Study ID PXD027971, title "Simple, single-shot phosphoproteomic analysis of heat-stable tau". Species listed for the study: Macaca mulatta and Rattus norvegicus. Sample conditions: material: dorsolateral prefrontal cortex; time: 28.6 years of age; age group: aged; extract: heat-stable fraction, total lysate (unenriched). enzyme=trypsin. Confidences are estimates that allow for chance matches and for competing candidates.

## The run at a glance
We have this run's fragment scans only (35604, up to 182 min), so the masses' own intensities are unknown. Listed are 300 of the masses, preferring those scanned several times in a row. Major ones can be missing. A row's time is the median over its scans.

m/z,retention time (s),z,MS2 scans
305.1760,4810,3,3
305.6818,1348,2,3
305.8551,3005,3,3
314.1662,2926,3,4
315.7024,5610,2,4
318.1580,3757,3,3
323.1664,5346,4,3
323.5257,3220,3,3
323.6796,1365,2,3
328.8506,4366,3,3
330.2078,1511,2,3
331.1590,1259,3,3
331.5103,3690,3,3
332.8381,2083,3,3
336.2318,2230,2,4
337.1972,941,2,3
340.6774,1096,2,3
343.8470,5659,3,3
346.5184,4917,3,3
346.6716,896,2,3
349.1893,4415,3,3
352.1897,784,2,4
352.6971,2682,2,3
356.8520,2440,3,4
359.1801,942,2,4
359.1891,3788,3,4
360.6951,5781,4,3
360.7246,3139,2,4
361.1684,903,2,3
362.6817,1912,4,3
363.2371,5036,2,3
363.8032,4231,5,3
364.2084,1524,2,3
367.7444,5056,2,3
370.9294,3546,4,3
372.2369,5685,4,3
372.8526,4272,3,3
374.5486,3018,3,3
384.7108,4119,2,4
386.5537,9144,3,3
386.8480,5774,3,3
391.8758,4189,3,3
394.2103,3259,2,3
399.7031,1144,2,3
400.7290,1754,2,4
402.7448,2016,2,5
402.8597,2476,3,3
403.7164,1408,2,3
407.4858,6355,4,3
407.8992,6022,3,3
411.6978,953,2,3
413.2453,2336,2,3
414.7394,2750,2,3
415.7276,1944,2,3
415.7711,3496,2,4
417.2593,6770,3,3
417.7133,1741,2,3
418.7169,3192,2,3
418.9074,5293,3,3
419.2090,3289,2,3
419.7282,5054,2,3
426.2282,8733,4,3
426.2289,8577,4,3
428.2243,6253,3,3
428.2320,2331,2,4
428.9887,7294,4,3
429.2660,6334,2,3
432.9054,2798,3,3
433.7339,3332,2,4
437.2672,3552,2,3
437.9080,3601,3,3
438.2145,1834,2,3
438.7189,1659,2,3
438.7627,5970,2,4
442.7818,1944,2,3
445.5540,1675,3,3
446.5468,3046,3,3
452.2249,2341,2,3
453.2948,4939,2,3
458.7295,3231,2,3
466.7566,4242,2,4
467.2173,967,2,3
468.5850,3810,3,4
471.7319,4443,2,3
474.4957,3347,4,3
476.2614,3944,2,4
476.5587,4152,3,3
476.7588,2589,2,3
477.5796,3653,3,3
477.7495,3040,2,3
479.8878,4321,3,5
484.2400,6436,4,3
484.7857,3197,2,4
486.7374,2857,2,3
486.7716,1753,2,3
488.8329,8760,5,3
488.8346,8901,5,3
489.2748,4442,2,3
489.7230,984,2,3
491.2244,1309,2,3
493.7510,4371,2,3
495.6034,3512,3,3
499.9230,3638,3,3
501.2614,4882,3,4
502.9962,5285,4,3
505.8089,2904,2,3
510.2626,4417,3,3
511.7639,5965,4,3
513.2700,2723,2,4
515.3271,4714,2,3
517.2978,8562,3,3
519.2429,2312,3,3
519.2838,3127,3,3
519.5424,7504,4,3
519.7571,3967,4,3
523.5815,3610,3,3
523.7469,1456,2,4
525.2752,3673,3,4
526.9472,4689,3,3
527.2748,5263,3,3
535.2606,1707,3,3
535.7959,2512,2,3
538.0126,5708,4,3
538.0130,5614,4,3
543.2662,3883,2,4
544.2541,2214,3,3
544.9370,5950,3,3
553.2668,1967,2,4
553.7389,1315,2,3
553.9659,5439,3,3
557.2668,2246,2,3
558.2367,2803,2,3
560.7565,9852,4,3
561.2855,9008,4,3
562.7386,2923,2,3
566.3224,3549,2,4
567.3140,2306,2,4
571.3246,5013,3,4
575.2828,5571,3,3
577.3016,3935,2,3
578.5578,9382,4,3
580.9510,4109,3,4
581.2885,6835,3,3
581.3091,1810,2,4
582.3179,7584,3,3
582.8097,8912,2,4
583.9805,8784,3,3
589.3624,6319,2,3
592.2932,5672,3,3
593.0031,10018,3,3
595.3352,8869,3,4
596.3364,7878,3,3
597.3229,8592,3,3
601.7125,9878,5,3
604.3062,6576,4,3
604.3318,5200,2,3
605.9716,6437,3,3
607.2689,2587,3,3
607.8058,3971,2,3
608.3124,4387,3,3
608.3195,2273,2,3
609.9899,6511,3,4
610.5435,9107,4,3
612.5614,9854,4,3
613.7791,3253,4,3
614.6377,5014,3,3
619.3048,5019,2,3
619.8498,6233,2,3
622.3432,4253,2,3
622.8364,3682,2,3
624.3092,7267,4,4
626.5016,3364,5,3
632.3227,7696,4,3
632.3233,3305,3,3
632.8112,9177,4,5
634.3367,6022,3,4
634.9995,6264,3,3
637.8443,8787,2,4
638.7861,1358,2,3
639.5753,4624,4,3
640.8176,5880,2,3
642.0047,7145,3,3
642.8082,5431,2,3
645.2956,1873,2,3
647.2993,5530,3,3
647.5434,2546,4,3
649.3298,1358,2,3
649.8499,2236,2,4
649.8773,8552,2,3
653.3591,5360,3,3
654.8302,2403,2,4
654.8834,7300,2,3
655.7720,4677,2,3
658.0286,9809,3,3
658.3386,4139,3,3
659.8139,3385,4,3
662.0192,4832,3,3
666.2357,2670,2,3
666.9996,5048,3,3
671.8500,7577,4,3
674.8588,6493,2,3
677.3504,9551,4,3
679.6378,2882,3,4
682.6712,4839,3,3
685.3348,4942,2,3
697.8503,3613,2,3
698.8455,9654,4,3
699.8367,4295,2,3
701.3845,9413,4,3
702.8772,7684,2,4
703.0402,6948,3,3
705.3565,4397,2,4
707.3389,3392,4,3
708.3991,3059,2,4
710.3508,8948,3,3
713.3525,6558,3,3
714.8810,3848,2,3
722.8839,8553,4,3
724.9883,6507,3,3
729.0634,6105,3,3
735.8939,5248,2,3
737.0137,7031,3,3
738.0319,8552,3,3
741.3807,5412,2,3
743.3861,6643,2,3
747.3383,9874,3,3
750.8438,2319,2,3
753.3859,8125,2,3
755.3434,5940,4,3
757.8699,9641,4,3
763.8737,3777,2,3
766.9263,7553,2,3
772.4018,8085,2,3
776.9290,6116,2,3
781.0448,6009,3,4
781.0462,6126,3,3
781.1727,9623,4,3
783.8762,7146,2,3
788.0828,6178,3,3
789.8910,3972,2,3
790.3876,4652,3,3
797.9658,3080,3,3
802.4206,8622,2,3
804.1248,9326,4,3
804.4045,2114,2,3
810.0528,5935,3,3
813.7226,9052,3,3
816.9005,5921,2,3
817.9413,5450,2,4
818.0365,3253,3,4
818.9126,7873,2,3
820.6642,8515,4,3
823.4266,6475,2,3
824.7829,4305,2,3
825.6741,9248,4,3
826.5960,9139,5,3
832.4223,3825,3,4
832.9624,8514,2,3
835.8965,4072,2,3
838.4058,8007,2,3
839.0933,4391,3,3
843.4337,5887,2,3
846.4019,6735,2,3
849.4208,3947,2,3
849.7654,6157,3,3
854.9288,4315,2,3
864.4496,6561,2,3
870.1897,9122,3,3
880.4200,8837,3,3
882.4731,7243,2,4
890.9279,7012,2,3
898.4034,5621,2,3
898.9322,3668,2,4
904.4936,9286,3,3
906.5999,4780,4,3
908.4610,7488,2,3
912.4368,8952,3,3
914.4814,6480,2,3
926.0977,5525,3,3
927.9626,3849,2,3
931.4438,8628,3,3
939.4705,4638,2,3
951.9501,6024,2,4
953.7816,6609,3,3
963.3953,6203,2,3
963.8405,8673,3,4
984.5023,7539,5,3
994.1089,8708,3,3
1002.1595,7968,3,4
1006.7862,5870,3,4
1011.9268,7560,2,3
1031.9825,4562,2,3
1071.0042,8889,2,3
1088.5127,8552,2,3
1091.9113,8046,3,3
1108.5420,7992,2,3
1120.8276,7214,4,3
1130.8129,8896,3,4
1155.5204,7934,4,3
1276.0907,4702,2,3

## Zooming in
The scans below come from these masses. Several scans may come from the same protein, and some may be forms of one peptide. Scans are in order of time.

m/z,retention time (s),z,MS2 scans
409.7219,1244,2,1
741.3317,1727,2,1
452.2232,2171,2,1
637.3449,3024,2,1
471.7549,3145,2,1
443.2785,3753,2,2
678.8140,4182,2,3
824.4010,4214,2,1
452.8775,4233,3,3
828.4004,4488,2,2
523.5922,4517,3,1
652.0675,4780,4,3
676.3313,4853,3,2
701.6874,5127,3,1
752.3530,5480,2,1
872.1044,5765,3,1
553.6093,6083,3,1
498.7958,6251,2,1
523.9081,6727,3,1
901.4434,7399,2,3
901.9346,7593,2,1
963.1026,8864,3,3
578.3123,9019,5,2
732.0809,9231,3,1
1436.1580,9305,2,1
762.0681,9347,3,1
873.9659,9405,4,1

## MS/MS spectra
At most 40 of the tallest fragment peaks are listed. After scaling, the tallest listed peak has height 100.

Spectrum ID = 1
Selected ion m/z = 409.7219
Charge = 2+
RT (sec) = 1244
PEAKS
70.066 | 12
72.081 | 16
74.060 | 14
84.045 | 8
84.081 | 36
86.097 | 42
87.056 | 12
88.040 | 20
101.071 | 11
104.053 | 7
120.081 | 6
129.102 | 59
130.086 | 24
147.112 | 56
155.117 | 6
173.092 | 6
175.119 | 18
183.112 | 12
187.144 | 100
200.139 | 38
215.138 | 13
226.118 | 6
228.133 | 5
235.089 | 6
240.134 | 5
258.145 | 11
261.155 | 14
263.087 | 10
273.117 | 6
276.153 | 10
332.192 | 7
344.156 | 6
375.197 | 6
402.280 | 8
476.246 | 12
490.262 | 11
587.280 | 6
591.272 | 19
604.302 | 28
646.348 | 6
Peak annotations: 147.112 -> y1, 261.155 -> y2, 332.192 -> y3, 490.262 -> y5, 604.302 -> y6, 215.138 -> b2, 129.102 -> y1-H2O, 130.086 -> y1-NH3, 587.280 -> y6-NH3, 74.060 -> a1, 187.144 -> a2, 200.139 -> int. LN-CO, 228.133 -> int. LN, 273.117 -> int. NSA, 344.156 -> int. NSAA, 84.081 -> imm K-NH3, 86.097 -> imm L/I, 87.056 -> imm N
Proposed peptide: TLNSAANK
Confidence in the match: 99%

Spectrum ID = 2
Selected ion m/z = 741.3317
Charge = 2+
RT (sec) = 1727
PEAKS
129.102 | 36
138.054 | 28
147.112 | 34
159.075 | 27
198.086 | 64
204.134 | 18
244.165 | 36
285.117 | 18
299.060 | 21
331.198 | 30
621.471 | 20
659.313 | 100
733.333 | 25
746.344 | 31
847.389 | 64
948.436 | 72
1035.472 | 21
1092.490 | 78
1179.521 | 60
Peak annotations: 147.112 -> y1, 244.165 -> y2, 331.198 -> y3, 659.313 -> y6, 746.344 -> y7, 847.389 -> y8, 948.436 -> y9, 1035.472 -> y10, 1092.490 -> y11, 1179.521 -> y12, 129.102 -> y1-H2O, 198.086 -> b3-H2O, 285.117 -> b4-H2O, 159.075 -> int. SA
Proposed peptide: GSASSGSTTSPAC(cam)SPK
Confidence in the match: 99%

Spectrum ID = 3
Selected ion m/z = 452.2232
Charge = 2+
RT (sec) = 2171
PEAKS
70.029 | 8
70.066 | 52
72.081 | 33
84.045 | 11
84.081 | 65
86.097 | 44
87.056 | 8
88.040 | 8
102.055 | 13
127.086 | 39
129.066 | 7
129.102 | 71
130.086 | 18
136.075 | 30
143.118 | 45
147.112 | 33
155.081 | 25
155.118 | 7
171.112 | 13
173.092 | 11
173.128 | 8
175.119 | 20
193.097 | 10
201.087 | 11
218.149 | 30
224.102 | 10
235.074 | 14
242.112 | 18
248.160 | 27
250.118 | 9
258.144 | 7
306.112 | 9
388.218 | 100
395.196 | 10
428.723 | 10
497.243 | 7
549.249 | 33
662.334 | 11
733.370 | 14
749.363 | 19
Peak annotations: 147.112 -> y1, 248.160 -> y2, 549.249 -> y5, 662.334 -> y6, 749.363 -> y7, 155.081 -> b2, 242.112 -> b3, 129.102 -> y1-H2O, 130.086 -> y1-NH3, 224.102 -> b3-H2O, 127.086 -> a2, 258.144 -> int. SLG, 70.066 -> imm P, 84.045 -> imm E-H2O, 84.081 -> imm K-NH3, 86.097 -> imm L/I, 88.040 -> imm D, 102.055 -> imm E
Proposed peptide: GPSLGEDTK
Confidence in the match: 99%

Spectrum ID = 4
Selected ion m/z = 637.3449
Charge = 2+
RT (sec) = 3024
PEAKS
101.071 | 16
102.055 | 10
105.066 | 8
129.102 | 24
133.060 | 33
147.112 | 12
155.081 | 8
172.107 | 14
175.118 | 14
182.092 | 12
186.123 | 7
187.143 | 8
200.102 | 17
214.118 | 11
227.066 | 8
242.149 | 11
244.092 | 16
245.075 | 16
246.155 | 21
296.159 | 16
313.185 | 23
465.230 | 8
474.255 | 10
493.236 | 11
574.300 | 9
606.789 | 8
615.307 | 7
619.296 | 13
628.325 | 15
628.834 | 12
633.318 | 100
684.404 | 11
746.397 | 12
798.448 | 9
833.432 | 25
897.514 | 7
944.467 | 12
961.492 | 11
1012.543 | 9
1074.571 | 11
Peak annotations: 147.112 -> y1, 465.230 -> y5, 633.318 -> y7, 746.397 -> y8, 833.432 -> y9, 961.492 -> y10, 1074.571 -> y11, 200.102 -> b2, 313.185 -> b3, 129.102 -> y1-H2O, 615.307 -> y7-H2O, 944.467 -> y10-NH3, 182.092 -> b2-H2O, 296.159 -> b3-NH3, 101.071 -> a1, 172.107 -> a2, 242.149 -> int. LQ
Proposed peptide: QALQSIPAGSSSK
Confidence in the match: 90%

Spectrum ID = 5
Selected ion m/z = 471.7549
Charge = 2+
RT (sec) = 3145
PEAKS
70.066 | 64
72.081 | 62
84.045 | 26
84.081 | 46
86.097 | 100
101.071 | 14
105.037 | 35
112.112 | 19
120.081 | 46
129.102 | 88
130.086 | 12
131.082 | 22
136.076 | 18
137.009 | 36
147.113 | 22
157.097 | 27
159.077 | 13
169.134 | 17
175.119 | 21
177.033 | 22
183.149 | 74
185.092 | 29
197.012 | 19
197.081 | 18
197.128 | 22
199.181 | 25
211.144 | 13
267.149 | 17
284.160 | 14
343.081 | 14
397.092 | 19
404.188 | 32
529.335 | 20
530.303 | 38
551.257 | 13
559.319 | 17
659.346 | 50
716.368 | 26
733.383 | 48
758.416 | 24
Peak annotations: 175.119 -> y1, 530.303 -> y6, 659.346 -> y7, 758.416 -> y8, 185.092 -> b2, 284.160 -> b3, 157.097 -> a2, 70.066 -> imm P, 72.081 -> imm V, 84.045 -> imm E-H2O, 86.097 -> imm L/I
Proposed peptide: SPVEGLGGAR
Confidence in the match: 45%
Alternative assignments: SPVELQNR (prob. 45%)
More than one peptide fits the precursor and some of the fragments.

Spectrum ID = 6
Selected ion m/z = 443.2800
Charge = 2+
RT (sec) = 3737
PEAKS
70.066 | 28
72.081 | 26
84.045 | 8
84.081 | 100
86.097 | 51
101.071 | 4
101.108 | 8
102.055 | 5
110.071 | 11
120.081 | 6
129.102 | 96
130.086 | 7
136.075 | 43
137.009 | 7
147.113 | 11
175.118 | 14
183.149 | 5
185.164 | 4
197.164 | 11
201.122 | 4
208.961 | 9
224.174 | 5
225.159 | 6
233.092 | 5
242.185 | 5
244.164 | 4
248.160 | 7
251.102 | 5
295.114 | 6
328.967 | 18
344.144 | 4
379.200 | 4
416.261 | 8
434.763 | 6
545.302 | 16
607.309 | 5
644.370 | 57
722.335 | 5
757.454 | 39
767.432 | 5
Peak annotations: 175.118 -> y1, 416.261 -> y3, 545.302 -> y4, 644.370 -> y5, 757.454 -> y6, 242.185 -> b2, 224.174 -> b2-H2O, 225.159 -> b2-NH3, 101.108 -> a1, 434.763 -> parent-NH3 2+, 72.081 -> imm V, 84.045 -> imm E-H2O, 84.081 -> imm K-NH3, 86.097 -> imm L/I, 101.071 -> imm Q, 102.055 -> imm E
Proposed peptide: KLVEQLR
Confidence in the match: 99%

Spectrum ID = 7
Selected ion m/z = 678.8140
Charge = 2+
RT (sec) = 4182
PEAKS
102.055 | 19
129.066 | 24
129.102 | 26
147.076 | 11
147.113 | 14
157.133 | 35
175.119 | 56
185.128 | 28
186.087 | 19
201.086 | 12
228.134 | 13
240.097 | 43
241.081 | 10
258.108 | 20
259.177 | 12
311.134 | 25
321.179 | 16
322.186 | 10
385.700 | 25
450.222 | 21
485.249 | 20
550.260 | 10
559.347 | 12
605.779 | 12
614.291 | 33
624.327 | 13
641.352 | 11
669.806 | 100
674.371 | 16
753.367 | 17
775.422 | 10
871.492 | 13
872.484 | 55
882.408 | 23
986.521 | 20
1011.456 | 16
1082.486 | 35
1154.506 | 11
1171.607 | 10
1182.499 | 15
Peak annotations: 175.119 -> y1, 322.186 -> y2, 485.249 -> y3, 641.352 -> y4, 385.700 -> y5 2+, 450.222 -> y6 2+, 550.260 -> y8 2+, 614.291 -> y9 2+, 258.108 -> b2, 1182.499 -> b9, 624.327 -> y4-NH3, 753.367 -> y5-NH3, 882.408 -> y6-NH3, 1011.456 -> y7-NH3, 1082.486 -> y8-NH3, 605.779 -> y9-NH3 2+, 240.097 -> b2-H2O, 241.081 -> b2-NH3, 311.134 -> b3-H2O, 102.055 -> a1, 1154.506 -> a9, 669.806 -> parent-H2O 2+, 201.086 -> int. AE
Proposed peptide: EQAEEERYFR
Confidence in the match: 99%

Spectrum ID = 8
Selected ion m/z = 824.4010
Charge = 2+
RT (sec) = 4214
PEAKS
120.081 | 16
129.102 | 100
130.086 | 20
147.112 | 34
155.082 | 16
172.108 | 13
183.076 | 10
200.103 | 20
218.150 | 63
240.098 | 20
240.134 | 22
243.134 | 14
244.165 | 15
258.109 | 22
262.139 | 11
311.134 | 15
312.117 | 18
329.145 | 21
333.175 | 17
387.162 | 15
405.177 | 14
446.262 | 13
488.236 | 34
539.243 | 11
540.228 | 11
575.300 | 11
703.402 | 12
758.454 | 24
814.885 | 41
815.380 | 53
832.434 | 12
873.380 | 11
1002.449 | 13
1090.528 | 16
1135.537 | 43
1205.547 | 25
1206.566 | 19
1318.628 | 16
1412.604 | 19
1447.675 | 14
Peak annotations: 147.112 -> y1, 218.150 -> y2, 333.175 -> y3, 446.262 -> y4, 575.300 -> y5, 703.402 -> y6, 832.434 -> y7, 1090.528 -> y9, 1205.547 -> y10, 1318.628 -> y11, 1447.675 -> y12, 200.103 -> b2, 329.145 -> b3, 129.102 -> y1-H2O, 130.086 -> y1-NH3, 183.076 -> b2-NH3, 311.134 -> b3-H2O, 312.117 -> b3-NH3, 539.243 -> b5-H2O, 540.228 -> b5-NH3, 1412.604 -> b12-NH3, 172.108 -> a2, 814.885 -> parent-H2O 2+, 815.380 -> parent-NH3 2+, 243.134 -> int. EL
Proposed peptide: QAELDEEEKEIDAK isolated at M+1
Confidence in the match: 90%

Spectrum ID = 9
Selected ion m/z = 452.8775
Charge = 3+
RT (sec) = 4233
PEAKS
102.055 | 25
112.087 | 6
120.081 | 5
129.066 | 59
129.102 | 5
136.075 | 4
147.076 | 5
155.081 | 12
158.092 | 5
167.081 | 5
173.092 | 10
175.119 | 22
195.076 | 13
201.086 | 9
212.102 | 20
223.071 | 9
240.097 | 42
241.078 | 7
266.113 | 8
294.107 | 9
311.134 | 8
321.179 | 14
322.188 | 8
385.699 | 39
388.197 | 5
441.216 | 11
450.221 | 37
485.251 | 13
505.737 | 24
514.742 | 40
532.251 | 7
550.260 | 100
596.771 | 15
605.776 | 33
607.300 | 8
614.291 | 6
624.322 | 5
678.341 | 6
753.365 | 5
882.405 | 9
Same neutral mass as scan 7, in a different charge state. The peaks in common include scan 7's y1, y2, y3, y5 2+, y6 2+, y8 2+ and y9 2+.
Peak annotations: 175.119 -> y1, 322.188 -> y2, 485.251 -> y3, 321.179 -> y4 2+, 385.699 -> y5 2+, 450.221 -> y6 2+, 514.742 -> y7 2+, 550.260 -> y8 2+, 614.291 -> y9 2+, 158.092 -> y1-NH3, 624.322 -> y4-NH3, 753.365 -> y5-NH3, 882.405 -> y6-NH3, 441.216 -> y6-H2O 2+, 505.737 -> y7-H2O 2+, 605.776 -> y9-NH3 2+, 240.097 -> b2-H2O, 241.078 -> b2-NH3, 311.134 -> b3-H2O, 102.055 -> a1, 173.092 -> int. AE-CO, 201.086 -> int. AE, 112.087 -> imm R-NH3, 120.081 -> imm F, 136.075 -> imm Y
Proposed peptide: EQAEEERYFR
Confidence in the match: 99%

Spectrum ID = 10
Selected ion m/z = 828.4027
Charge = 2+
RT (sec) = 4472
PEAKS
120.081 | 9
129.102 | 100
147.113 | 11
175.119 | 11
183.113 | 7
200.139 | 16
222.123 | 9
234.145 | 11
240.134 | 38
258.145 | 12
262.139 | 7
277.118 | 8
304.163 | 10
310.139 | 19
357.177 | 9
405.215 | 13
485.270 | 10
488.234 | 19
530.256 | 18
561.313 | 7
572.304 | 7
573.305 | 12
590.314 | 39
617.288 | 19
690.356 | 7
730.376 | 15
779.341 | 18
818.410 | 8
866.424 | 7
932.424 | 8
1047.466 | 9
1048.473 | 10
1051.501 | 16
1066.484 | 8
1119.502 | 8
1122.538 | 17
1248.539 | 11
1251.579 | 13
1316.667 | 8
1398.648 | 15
Peak annotations: 234.145 -> y2, 590.314 -> y6, 866.424 -> y8, 1051.501 -> y10, 1122.538 -> y11, 1251.579 -> y12, 1398.648 -> y13, 258.145 -> b2, 405.215 -> b3, 1066.484 -> b9, 572.304 -> y6-H2O, 617.288 -> y12-H2O 2+, 240.134 -> b2-H2O, 1048.473 -> b9-H2O, 357.177 -> int. PSTA, 485.270 -> int. PSTAK, 120.081 -> imm F
Proposed peptide: EKFEAGQFEPSTAKS
Confidence in the match: 99%

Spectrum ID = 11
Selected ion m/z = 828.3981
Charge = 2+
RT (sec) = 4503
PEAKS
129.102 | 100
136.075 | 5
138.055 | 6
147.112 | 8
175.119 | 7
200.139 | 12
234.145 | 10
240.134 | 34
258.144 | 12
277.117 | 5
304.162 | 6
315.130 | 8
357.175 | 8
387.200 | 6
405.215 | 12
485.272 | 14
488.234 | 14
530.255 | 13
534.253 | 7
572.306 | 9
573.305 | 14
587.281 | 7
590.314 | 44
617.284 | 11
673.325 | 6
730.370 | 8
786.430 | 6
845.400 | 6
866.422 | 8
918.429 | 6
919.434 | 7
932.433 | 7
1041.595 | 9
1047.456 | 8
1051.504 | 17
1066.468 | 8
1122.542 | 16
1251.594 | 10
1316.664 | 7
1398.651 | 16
The same precursor as scan 10. The peaks in common include scan 10's b3, y2, y6, y8, y10, y11, y12 and y13.
Peak annotations: 234.145 -> y2, 590.314 -> y6, 866.422 -> y8, 1051.504 -> y10, 1122.542 -> y11, 1251.594 -> y12, 1398.651 -> y13, 258.144 -> b2, 405.215 -> b3, 534.253 -> b4, 572.306 -> y6-H2O, 240.134 -> b2-H2O, 387.200 -> b3-H2O, 587.281 -> b5-H2O, 919.434 -> b8-H2O, 200.139 -> int. AK, 277.117 -> int. FE, 357.175 -> int. PSTA, 485.272 -> int. PSTAK
Proposed peptide: EKFEAGQFEPSTAKS
Confidence in the match: 99%

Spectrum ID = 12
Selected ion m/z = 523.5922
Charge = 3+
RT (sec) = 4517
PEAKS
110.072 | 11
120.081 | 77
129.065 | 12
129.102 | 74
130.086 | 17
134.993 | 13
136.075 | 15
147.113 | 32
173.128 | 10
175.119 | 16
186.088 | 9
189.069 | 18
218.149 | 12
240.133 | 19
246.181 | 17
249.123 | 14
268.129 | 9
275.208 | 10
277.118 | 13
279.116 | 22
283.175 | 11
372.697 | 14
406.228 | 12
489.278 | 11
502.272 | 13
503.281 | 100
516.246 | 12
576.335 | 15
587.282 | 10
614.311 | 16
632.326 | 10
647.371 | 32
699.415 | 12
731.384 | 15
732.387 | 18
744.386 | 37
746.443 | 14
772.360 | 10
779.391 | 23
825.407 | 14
Against scan 11, the neutral mass is about 87.03 Da lighter. Shifted by that mass: scan 11's y2 to 147.113 (y1 here), y6 to 503.281 (y5 here), y8 to 779.391 (y7 here).
Peak annotations: 147.113 -> y1, 218.149 -> y2, 406.228 -> y4, 503.281 -> y5, 632.326 -> y6, 779.391 -> y7, 129.102 -> y1-H2O, 130.086 -> y1-NH3, 614.311 -> y6-H2O, 240.133 -> b2-H2O, 516.246 -> b4-H2O, 587.282 -> b5-H2O, 772.360 -> b7-H2O, 129.065 -> int. AG, 186.088 -> int. GQ, 249.123 -> int. FE-CO, 277.118 -> int. FE, 120.081 -> imm F
Proposed peptide: EKFEAGQFEPSTAK
Confidence in the match: 90%

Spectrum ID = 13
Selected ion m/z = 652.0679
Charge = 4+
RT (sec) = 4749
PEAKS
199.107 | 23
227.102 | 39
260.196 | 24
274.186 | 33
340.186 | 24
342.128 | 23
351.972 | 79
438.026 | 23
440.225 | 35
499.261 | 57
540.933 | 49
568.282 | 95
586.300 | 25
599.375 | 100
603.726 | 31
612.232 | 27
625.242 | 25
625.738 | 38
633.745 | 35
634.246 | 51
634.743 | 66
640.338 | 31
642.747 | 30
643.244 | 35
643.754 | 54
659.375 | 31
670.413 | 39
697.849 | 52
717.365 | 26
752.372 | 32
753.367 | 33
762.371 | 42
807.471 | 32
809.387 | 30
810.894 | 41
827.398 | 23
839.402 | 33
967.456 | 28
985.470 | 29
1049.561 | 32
Peak annotations: 260.196 -> y2, 599.375 -> y5, 670.413 -> y6, 807.471 -> y7, 1049.561 -> y10, 640.338 -> y12 2+, 697.849 -> y13 2+, 762.371 -> y14 2+, 810.894 -> y15 2+, 540.933 -> y15 3+, 839.402 -> y16 2+, 586.300 -> b5, 827.398 -> b8, 985.470 -> b10, 440.225 -> b4-H2O, 568.282 -> b5-H2O, 752.372 -> b7-H2O, 809.387 -> b8-H2O, 967.456 -> b10-H2O, 199.107 -> int. PE-CO, 227.102 -> int. PE, 340.186 -> int. PEL, 342.128 -> int. PED
Proposed peptide: EATRQPSGTGPEDTEGGQHAPELLK
Confidence in the match: 99%

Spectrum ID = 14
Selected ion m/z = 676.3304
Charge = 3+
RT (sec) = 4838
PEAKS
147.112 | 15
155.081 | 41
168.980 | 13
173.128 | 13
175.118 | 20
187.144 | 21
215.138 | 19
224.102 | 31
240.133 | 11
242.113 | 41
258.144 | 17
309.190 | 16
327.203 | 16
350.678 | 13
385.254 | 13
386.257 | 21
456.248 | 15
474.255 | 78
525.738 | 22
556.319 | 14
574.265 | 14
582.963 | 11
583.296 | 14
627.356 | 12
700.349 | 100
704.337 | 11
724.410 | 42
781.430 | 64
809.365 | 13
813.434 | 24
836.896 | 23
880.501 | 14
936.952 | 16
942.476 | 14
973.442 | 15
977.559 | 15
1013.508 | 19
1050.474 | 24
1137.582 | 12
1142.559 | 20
Compared with scan 3, this peptide measures about 1123.54 Da heavier. The peaks in common include that scan's b2, b3 and y1.
Peak annotations: 147.112 -> y1, 474.255 -> y4, 700.349 -> y6, 350.678 -> y6 2+, 813.434 -> y7, 942.476 -> y8, 1013.508 -> y9, 1142.559 -> y10, 836.896 -> y15 2+, 936.952 -> y17 2+, 155.081 -> b2, 242.113 -> b3, 258.144 -> y2-H2O, 456.248 -> y4-H2O, 224.102 -> b3-H2O, 704.337 -> b14-NH3 2+
Proposed peptide: GPSLGEDTKEAELPEPTEK
Confidence in the match: 99%

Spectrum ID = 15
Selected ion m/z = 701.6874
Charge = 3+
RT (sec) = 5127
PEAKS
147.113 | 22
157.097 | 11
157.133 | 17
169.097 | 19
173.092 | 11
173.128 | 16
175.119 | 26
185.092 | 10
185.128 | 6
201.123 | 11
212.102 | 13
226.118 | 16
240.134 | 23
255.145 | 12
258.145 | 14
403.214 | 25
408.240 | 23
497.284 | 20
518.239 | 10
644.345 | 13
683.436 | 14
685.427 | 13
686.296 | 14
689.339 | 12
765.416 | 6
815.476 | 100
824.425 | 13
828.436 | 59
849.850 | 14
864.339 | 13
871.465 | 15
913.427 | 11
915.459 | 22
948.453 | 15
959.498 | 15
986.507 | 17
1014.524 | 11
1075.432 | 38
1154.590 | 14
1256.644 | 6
Peak annotations: 175.119 -> y1, 497.284 -> y4, 644.345 -> y5, 828.436 -> y7, 915.459 -> y8, 986.507 -> y9, 1154.590 -> y11, 948.453 -> b9, 255.145 -> y2-NH3, 240.134 -> int. PAA
Proposed peptide: QNPHDGVVTPAASPSFPQPR isolated at M+1
Confidence in the match: 90%

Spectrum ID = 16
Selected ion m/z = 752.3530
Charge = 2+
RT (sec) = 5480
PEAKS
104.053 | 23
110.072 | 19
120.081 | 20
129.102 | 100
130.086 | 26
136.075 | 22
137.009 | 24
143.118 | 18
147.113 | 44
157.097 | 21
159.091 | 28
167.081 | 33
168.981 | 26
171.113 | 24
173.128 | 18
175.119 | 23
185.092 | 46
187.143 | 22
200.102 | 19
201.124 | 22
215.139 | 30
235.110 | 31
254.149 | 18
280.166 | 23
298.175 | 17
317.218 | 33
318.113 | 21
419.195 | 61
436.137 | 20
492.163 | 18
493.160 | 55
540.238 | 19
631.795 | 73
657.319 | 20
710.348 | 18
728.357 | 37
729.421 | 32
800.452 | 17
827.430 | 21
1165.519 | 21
Peak annotations: 235.110 -> y2, 419.195 -> y4, 171.113 -> b2, 657.319 -> b7, 728.357 -> b8, 827.430 -> b9, 254.149 -> b3-H2O, 710.348 -> b8-H2O, 143.118 -> a2, 280.166 -> int. PSI-H2O, 298.175 -> int. PSI
Proposed peptide: AVTEGAQAVEEPSIC
Confidence in the match: 90%

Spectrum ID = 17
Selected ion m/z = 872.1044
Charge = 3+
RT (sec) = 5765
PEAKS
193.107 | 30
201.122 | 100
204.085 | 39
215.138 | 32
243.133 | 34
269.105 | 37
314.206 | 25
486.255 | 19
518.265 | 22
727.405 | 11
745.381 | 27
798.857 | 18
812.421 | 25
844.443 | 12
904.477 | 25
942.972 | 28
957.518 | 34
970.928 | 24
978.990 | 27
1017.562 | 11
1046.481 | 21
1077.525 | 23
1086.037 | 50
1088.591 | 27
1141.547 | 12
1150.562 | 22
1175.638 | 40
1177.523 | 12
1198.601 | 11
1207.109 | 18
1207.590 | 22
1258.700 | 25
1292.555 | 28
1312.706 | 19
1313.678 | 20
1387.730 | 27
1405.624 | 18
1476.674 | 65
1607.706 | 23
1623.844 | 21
Peak annotations: 904.477 -> y8, 1017.562 -> y9, 1088.591 -> y10, 1175.638 -> y11, 1312.706 -> y12, 1623.844 -> y15, 812.421 -> y15 2+, 942.972 -> y18 2+, 1086.037 -> y22 2+, 1150.562 -> y23 2+, 1207.109 -> y24 2+, 201.122 -> b2, 314.206 -> b3, 1077.525 -> y22-NH3 2+, 1141.547 -> y23-H2O 2+, 1198.601 -> y24-NH3 2+, 215.138 -> int. LT, 243.133 -> int. LE
Proposed peptide: TVLEGGTASSSPVDHSALSNQSLTVR isolated at M+1
Confidence in the match: 90%

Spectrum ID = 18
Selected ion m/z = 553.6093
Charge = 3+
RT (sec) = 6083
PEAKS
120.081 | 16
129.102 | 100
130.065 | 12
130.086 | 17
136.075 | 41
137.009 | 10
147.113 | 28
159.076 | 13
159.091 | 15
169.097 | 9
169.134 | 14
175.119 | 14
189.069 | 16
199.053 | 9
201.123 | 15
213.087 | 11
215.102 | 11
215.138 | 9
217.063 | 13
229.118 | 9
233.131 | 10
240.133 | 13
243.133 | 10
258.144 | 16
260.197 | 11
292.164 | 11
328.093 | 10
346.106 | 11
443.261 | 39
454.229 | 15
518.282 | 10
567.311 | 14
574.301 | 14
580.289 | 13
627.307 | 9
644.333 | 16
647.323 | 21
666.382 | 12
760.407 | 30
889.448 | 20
Peak annotations: 147.113 -> y1, 567.311 -> y4, 666.382 -> y5, 129.102 -> y1-H2O, 130.086 -> y1-NH3, 258.144 -> y2-H2O, 159.076 -> a2, 136.075 -> imm Y, 159.091 -> imm W
Proposed peptide: DAYKAEWEVYKEK
Confidence in the match: 90%

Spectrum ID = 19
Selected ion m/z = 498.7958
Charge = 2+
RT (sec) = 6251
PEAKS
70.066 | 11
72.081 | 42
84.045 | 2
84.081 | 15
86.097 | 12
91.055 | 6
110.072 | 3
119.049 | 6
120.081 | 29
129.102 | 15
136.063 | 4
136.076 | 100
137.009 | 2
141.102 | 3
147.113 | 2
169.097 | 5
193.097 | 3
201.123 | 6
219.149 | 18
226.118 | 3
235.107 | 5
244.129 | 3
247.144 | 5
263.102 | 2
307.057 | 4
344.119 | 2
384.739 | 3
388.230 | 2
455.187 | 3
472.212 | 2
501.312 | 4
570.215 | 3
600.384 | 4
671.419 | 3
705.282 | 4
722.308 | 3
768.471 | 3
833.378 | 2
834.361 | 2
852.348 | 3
Peak annotations: 388.230 -> y4, 501.312 -> y5, 600.384 -> y6, 671.419 -> y7, 768.471 -> y8, 384.739 -> y8 2+, 201.123 -> a2, 70.066 -> imm P, 72.081 -> imm V, 86.097 -> imm L/I
Proposed peptide: DIPAVLAAAR
Confidence in the match: 99%

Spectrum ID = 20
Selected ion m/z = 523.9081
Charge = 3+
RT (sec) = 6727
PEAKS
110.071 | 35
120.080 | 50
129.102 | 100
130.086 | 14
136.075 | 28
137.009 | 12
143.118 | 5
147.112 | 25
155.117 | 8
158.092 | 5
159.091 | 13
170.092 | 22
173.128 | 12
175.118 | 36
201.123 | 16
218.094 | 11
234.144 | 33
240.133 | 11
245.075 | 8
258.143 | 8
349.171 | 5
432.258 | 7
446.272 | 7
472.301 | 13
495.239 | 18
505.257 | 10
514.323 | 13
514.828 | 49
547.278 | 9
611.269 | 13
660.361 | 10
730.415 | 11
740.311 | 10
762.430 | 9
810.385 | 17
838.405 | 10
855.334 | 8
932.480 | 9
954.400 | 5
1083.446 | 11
Peak annotations: 147.112 -> y1, 234.144 -> y2, 349.171 -> y3, 611.269 -> y5, 740.311 -> y6, 855.334 -> y7, 954.400 -> y8, 1083.446 -> y9, 129.102 -> y1-H2O, 130.086 -> y1-NH3, 218.094 -> a2, 120.080 -> imm F
Proposed peptide: NMIKEVDEDFDSK
Confidence in the match: 99%

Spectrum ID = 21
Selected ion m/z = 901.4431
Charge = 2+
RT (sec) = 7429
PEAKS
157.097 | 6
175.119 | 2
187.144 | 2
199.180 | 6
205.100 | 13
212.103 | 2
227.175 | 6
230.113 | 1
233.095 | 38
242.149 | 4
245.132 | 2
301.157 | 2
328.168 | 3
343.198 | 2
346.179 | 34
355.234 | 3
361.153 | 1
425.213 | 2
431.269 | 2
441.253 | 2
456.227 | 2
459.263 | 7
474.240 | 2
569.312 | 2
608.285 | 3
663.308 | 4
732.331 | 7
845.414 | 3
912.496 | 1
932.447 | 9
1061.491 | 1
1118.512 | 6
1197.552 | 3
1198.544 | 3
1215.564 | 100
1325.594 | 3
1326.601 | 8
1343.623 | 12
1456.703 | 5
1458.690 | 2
Peak annotations: 175.119 -> y1, 425.213 -> y3, 732.331 -> y6, 845.414 -> y7, 932.447 -> y8, 1061.491 -> y9, 1118.512 -> y10, 1215.564 -> y11, 608.285 -> y11 2+, 1343.623 -> y12, 1456.703 -> y13, 233.095 -> b2, 346.179 -> b3, 459.263 -> b4, 1197.552 -> y11-H2O, 1198.544 -> y11-NH3, 1326.601 -> y12-NH3, 663.308 -> y12-H2O 2+, 328.168 -> b3-H2O, 441.253 -> b4-H2O, 569.312 -> b5-H2O, 205.100 -> a2, 431.269 -> a4, 199.180 -> int. LL-CO, 227.175 -> int. LL, 242.149 -> int. LQ, 245.132 -> int. ML, 355.234 -> int. LLQ
Proposed peptide: TMLLQPGESLGSYSYR
Confidence in the match: 99%

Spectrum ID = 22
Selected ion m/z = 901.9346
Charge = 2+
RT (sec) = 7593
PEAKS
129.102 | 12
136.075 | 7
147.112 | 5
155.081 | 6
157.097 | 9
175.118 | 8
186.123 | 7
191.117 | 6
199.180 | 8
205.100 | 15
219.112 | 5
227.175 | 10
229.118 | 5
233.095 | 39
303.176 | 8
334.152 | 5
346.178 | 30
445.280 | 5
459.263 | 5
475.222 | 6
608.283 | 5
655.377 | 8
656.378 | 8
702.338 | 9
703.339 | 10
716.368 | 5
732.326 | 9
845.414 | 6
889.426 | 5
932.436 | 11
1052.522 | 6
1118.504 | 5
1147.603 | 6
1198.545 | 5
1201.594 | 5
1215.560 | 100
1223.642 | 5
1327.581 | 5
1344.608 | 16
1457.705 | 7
Compared with scan 21, this peptide measures about 0.98 Da heavier. Shared peaks include that scan's b4, y1, y6, y7, y8, y10, y11 and y11 2+. Shifted by that mass: that scan's y12 to 1344.608, y13 to 1457.705.
Peak annotations: 175.118 -> y1, 732.326 -> y6, 845.414 -> y7, 932.436 -> y8, 1118.504 -> y10, 1215.560 -> y11, 608.283 -> y11 2+, 1344.608 -> y12, 1457.705 -> y13, 233.095 -> b2, 346.178 -> b3, 459.263 -> b4, 1327.581 -> y12-NH3, 1198.545 -> b12-NH3, 205.100 -> a2, 155.081 -> int. PG, 199.180 -> int. LL-CO, 227.175 -> int. LL, 136.075 -> imm Y
Proposed peptide: TMLLQ(deam)PGESLGSYSYR
Confidence in the match: 99%

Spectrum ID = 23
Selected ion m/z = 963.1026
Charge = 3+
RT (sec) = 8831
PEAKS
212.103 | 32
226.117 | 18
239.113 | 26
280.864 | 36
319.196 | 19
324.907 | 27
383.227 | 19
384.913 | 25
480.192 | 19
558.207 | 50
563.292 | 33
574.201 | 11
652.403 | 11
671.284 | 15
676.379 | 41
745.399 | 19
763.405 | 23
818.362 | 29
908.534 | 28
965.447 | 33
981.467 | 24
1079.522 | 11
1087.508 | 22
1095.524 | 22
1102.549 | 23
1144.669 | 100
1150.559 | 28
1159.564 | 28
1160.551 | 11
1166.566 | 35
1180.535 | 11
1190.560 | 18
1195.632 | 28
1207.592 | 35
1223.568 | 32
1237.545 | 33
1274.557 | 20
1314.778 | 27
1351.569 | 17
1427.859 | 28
Peak annotations: 319.196 -> y3, 239.113 -> b2, 563.292 -> b6, 676.379 -> b7, 763.405 -> b8, 981.467 -> b10, 1095.524 -> b11, 1166.566 -> b12, 1223.568 -> b13, 745.399 -> b8-H2O, 212.103 -> int. GPG, 226.117 -> int. AGP
Proposed peptide: HTGPGILSM(ox)ANAGPNTNGS(ph)QFFIC(cam)TAK
Confidence in the match: 60%
Alternative assignments: HTGPGILSM(ox)ANAGPNTNGSQFFIC(cam)T(ph)AK (prob. 15%); HTGPGILSM(ox)ANAGPNT(ph)NGSQFFIC(cam)TAK (prob. 15%)
The fragments leave the site open.

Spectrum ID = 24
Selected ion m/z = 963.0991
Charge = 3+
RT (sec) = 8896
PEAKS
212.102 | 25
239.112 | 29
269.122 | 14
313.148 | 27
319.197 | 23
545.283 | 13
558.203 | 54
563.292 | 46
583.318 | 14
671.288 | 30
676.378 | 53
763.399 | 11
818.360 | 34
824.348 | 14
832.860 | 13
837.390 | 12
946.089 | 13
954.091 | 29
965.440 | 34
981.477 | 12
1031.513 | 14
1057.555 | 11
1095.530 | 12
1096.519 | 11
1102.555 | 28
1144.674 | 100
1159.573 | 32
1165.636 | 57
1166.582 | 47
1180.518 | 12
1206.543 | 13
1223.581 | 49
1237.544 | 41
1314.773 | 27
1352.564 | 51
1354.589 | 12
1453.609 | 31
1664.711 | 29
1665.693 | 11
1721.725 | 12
Peak annotations: 319.197 -> y3, 1352.564 -> y11, 1453.609 -> y12, 1664.711 -> y14, 832.860 -> y14 2+, 1721.725 -> y15, 239.112 -> b2, 563.292 -> b6, 676.378 -> b7, 763.399 -> b8, 981.477 -> b10, 1095.530 -> b11, 1223.581 -> b13, 824.348 -> y14-NH3 2+, 545.283 -> b6-H2O, 1102.555 -> b12-CH4SO, 1206.543 -> b13-NH3, 212.102 -> int. PN, 269.122 -> int. GPN, 313.148 -> int. PNT
Proposed peptide: HTGPGILSM(ox)ANAGPNTNGS(ph)QFFIC(cam)TAK
Confidence in the match: 80%
Alternative assignments: HTGPGILSM(ox)ANAGPNTNGSQFFIC(cam)T(ph)AK (prob. 5%)
The fragments leave the site open.

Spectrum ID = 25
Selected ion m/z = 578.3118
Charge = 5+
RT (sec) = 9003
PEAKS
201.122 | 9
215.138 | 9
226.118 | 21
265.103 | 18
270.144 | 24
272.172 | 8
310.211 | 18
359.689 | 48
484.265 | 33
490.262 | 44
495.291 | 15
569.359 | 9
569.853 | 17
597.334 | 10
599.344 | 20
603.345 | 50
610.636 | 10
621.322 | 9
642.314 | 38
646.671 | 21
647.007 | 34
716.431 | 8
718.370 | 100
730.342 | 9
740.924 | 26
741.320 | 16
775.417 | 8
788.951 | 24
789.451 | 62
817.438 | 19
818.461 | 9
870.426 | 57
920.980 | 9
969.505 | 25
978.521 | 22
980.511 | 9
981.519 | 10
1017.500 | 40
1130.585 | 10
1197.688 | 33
Peak annotations: 484.265 -> y4, 621.322 -> y5, 718.370 -> y6, 359.689 -> y6 2+, 817.438 -> y7, 1197.688 -> y11, 599.344 -> y11 2+, 775.417 -> y14 2+, 920.980 -> y17 2+, 969.505 -> y18 2+, 646.671 -> y18 3+, 270.144 -> b3-H2O, 226.118 -> int. GPA, 310.211 -> int. LPV, 495.291 -> int. PVLQG, 647.007 -> y18 3+ iso1
Proposed peptide: SSLPVLQGPAPSGFSQHPGLLVPHTHAR
Confidence in the match: 90%

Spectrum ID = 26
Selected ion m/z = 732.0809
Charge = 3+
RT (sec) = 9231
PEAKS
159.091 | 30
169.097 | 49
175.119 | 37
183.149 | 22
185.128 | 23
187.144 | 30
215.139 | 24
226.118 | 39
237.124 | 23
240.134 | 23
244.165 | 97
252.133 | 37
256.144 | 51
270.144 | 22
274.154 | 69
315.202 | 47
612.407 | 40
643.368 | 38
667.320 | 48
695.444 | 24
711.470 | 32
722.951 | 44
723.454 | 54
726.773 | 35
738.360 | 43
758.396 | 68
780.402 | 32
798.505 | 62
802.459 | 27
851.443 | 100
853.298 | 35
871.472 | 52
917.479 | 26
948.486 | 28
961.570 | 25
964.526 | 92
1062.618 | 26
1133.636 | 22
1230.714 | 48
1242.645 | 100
Peak annotations: 244.165 -> y2, 315.202 -> y3, 612.407 -> y6, 711.470 -> y7, 798.505 -> y8, 961.570 -> y9, 1062.618 -> y10, 1230.714 -> y12, 185.128 -> b2, 738.360 -> b7, 851.443 -> b8, 964.526 -> b9, 252.133 -> int. PAT-H2O, 270.144 -> int. PAT, 667.320 -> int. PSHTMI
Proposed peptide: IAPSHTMILPATYSVALLAPK
Confidence in the match: 99%

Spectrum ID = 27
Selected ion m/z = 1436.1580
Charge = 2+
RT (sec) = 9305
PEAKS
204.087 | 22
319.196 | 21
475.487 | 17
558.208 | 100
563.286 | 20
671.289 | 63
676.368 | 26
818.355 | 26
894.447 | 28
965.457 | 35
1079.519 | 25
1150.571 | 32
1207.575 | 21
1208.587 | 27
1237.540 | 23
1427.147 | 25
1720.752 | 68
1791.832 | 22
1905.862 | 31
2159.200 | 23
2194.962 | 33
Peak annotations: 319.196 -> y3, 563.286 -> b6, 676.368 -> b7, 894.447 -> b9, 1079.519 -> b11, 1150.571 -> b12, 1207.575 -> b13, 1427.147 -> parent-H2O 2+, 1208.587 -> b13 iso1
Proposed peptide: HTGPGILSMANAGPNTNGS(ph)QFFIC(cam)TAK
Confidence in the match: 55%
Alternative assignments: HTGPGILSMANAGPNT(ph)NGSQFFIC(cam)TAK (prob. 25%); HTGPGILSMANAGPNTNGSQFFIC(cam)T(ph)AK (prob. 15%)
The fragments leave the site open.

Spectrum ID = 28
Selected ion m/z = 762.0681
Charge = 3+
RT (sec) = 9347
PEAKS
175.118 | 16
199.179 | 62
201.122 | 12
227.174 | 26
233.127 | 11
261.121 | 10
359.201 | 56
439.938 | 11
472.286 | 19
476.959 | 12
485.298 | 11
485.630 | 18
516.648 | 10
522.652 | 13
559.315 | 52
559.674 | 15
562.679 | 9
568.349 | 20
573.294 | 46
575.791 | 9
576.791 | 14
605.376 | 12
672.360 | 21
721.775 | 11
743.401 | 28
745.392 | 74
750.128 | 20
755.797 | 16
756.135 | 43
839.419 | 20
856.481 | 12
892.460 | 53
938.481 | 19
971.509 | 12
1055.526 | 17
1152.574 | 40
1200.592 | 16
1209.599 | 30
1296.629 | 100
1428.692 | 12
Peak annotations: 175.118 -> y1, 573.294 -> y5, 672.360 -> y6, 743.401 -> y7, 856.481 -> y8, 971.509 -> y9, 839.419 -> b7, 938.481 -> b8, 1200.592 -> b10, 1428.692 -> b12, 1055.526 -> b19 2+, 1296.629 -> b11-NH3
Proposed peptide: LREPVDEVFDLDLAVPETAR
Confidence in the match: 90%

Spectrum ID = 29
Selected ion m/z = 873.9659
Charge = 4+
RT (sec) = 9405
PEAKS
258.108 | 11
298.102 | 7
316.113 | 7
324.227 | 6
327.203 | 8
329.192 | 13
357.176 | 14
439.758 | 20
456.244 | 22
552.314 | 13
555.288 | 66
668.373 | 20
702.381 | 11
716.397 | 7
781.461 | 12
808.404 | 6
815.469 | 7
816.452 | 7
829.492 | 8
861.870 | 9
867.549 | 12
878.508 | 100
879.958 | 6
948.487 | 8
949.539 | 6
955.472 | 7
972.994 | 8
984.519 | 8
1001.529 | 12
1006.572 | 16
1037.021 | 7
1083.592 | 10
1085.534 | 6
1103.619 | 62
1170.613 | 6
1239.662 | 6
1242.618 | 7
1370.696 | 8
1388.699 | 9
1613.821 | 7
Peak annotations: 329.192 -> y3, 555.288 -> y5, 668.373 -> y6, 781.461 -> y7, 878.508 -> y8, 439.758 -> y8 2+, 949.539 -> y9, 1006.572 -> y10, 1103.619 -> y11, 552.314 -> y11 2+, 327.203 -> b3, 456.244 -> b4, 702.381 -> b6, 815.469 -> b7, 1001.529 -> b9, 258.108 -> int. QE, 324.227 -> int. PLL, 357.176 -> int. VQE
Proposed peptide: VVQEVFLGEPGPPGLSHQLVSSMPGAPLLPEGPR isolated at M+1
Confidence in the match: 90%

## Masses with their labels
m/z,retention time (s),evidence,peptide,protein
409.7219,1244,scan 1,TLNSAANK,Rufy3
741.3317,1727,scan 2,GSASSGSTTSPAC(cam)SPK,SAMD14
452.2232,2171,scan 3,GPSLGEDTK,MAPT
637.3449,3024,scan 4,QALQSIPAGSSSK,SEC16A
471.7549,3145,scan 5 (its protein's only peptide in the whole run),SPVEGLGGAR (only a guess),"TSSC4, if the peptide is right (rests on one peptide)"
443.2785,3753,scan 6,KLVEQLR,Gng7
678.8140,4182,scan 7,EQAEEERYFR,ATP5IF1
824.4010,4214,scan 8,QAELDEEEKEIDAK isolated at M+1,BSN (or a close relative)
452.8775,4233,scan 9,EQAEEERYFR,ATP5IF1
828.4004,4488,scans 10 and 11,EKFEAGQFEPSTAKS,Cytochrome c oxidase assembly factor 6 homolog (A0A8J8YG66)
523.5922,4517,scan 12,EKFEAGQFEPSTAK,Cytochrome c oxidase assembly factor 6 homolog (A0A8J8YG66)
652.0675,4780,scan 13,EATRQPSGTGPEDTEGGQHAPELLK,MAPT
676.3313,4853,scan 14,GPSLGEDTKEAELPEPTEK,MAPT
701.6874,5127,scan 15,QNPHDGVVTPAASPSFPQPR isolated at M+1,SEC16A
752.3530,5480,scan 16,AVTEGAQAVEEPSIC,Ndufs1
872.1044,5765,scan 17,TVLEGGTASSSPVDHSALSNQSLTVR isolated at M+1,BOD1L1
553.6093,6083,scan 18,DAYKAEWEVYKEK,TFAM
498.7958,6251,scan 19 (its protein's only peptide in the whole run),DIPAVLAAAR,YIPF3 (rests on one peptide)
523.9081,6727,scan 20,NMIKEVDEDFDSK,EFHD2
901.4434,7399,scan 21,TMLLQPGESLGSYSYR,Prostaglandin-H2 D-isomerase (G7NEV6)
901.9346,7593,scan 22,TMLLQ(deam)PGESLGSYSYR,Prostaglandin-H2 D-isomerase (G7NEV6)
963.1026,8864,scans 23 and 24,HTGPGILSM(ox)ANAGPNTNGS(ph)QFFIC(cam)TAK (site uncertain),PPIA
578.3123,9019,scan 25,SSLPVLQGPAPSGFSQHPGLLVPHTHAR,SEC16A
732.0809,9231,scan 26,IAPSHTMILPATYSVALLAPK,BOD1L1
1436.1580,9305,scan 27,HTGPGILSMANAGPNTNGS(ph)QFFIC(cam)TAK (site uncertain),PPIA
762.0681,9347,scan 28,LREPVDEVFDLDLAVPETAR,SAMD14
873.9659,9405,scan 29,VVQEVFLGEPGPPGLSHQLVSSMPGAPLLPEGPR isolated at M+1,MAPT

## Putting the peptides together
- Scans 2 and 28: 2 peptides of Sterile alpha motif domain containing 14 (SAMD14, A0A5F8APV6). These scans cover residues 6-25 and 313-328 of its 483 residues.
- Scans 3, 13, 14 and 29: 4 peptides of Microtubule-associated protein (MAPT, F6R387). These scans cover residues 131-189 and 339-357 of its 776 residues.
- Scans 4, 15 and 25: 3 peptides of Protein transport protein sec16 (SEC16A, F7DM84). These scans cover residues 60-100 and 189-208 of its 2345 residues.
- Scans 10, 11 and 12: 2 peptides of Cytochrome c oxidase assembly factor 6 homolog (EGK_02123, A0A8J8YG66). These scans cover residues 139-153 of its 153 residues.
- Scans 17 and 26: 2 peptides of Biorientation of chromosomes in cell division 1 like 1 (BOD1L1, A0A1D5QXB9). These scans cover residues 1306-1331 and 2575-2595 of its 3048 residues.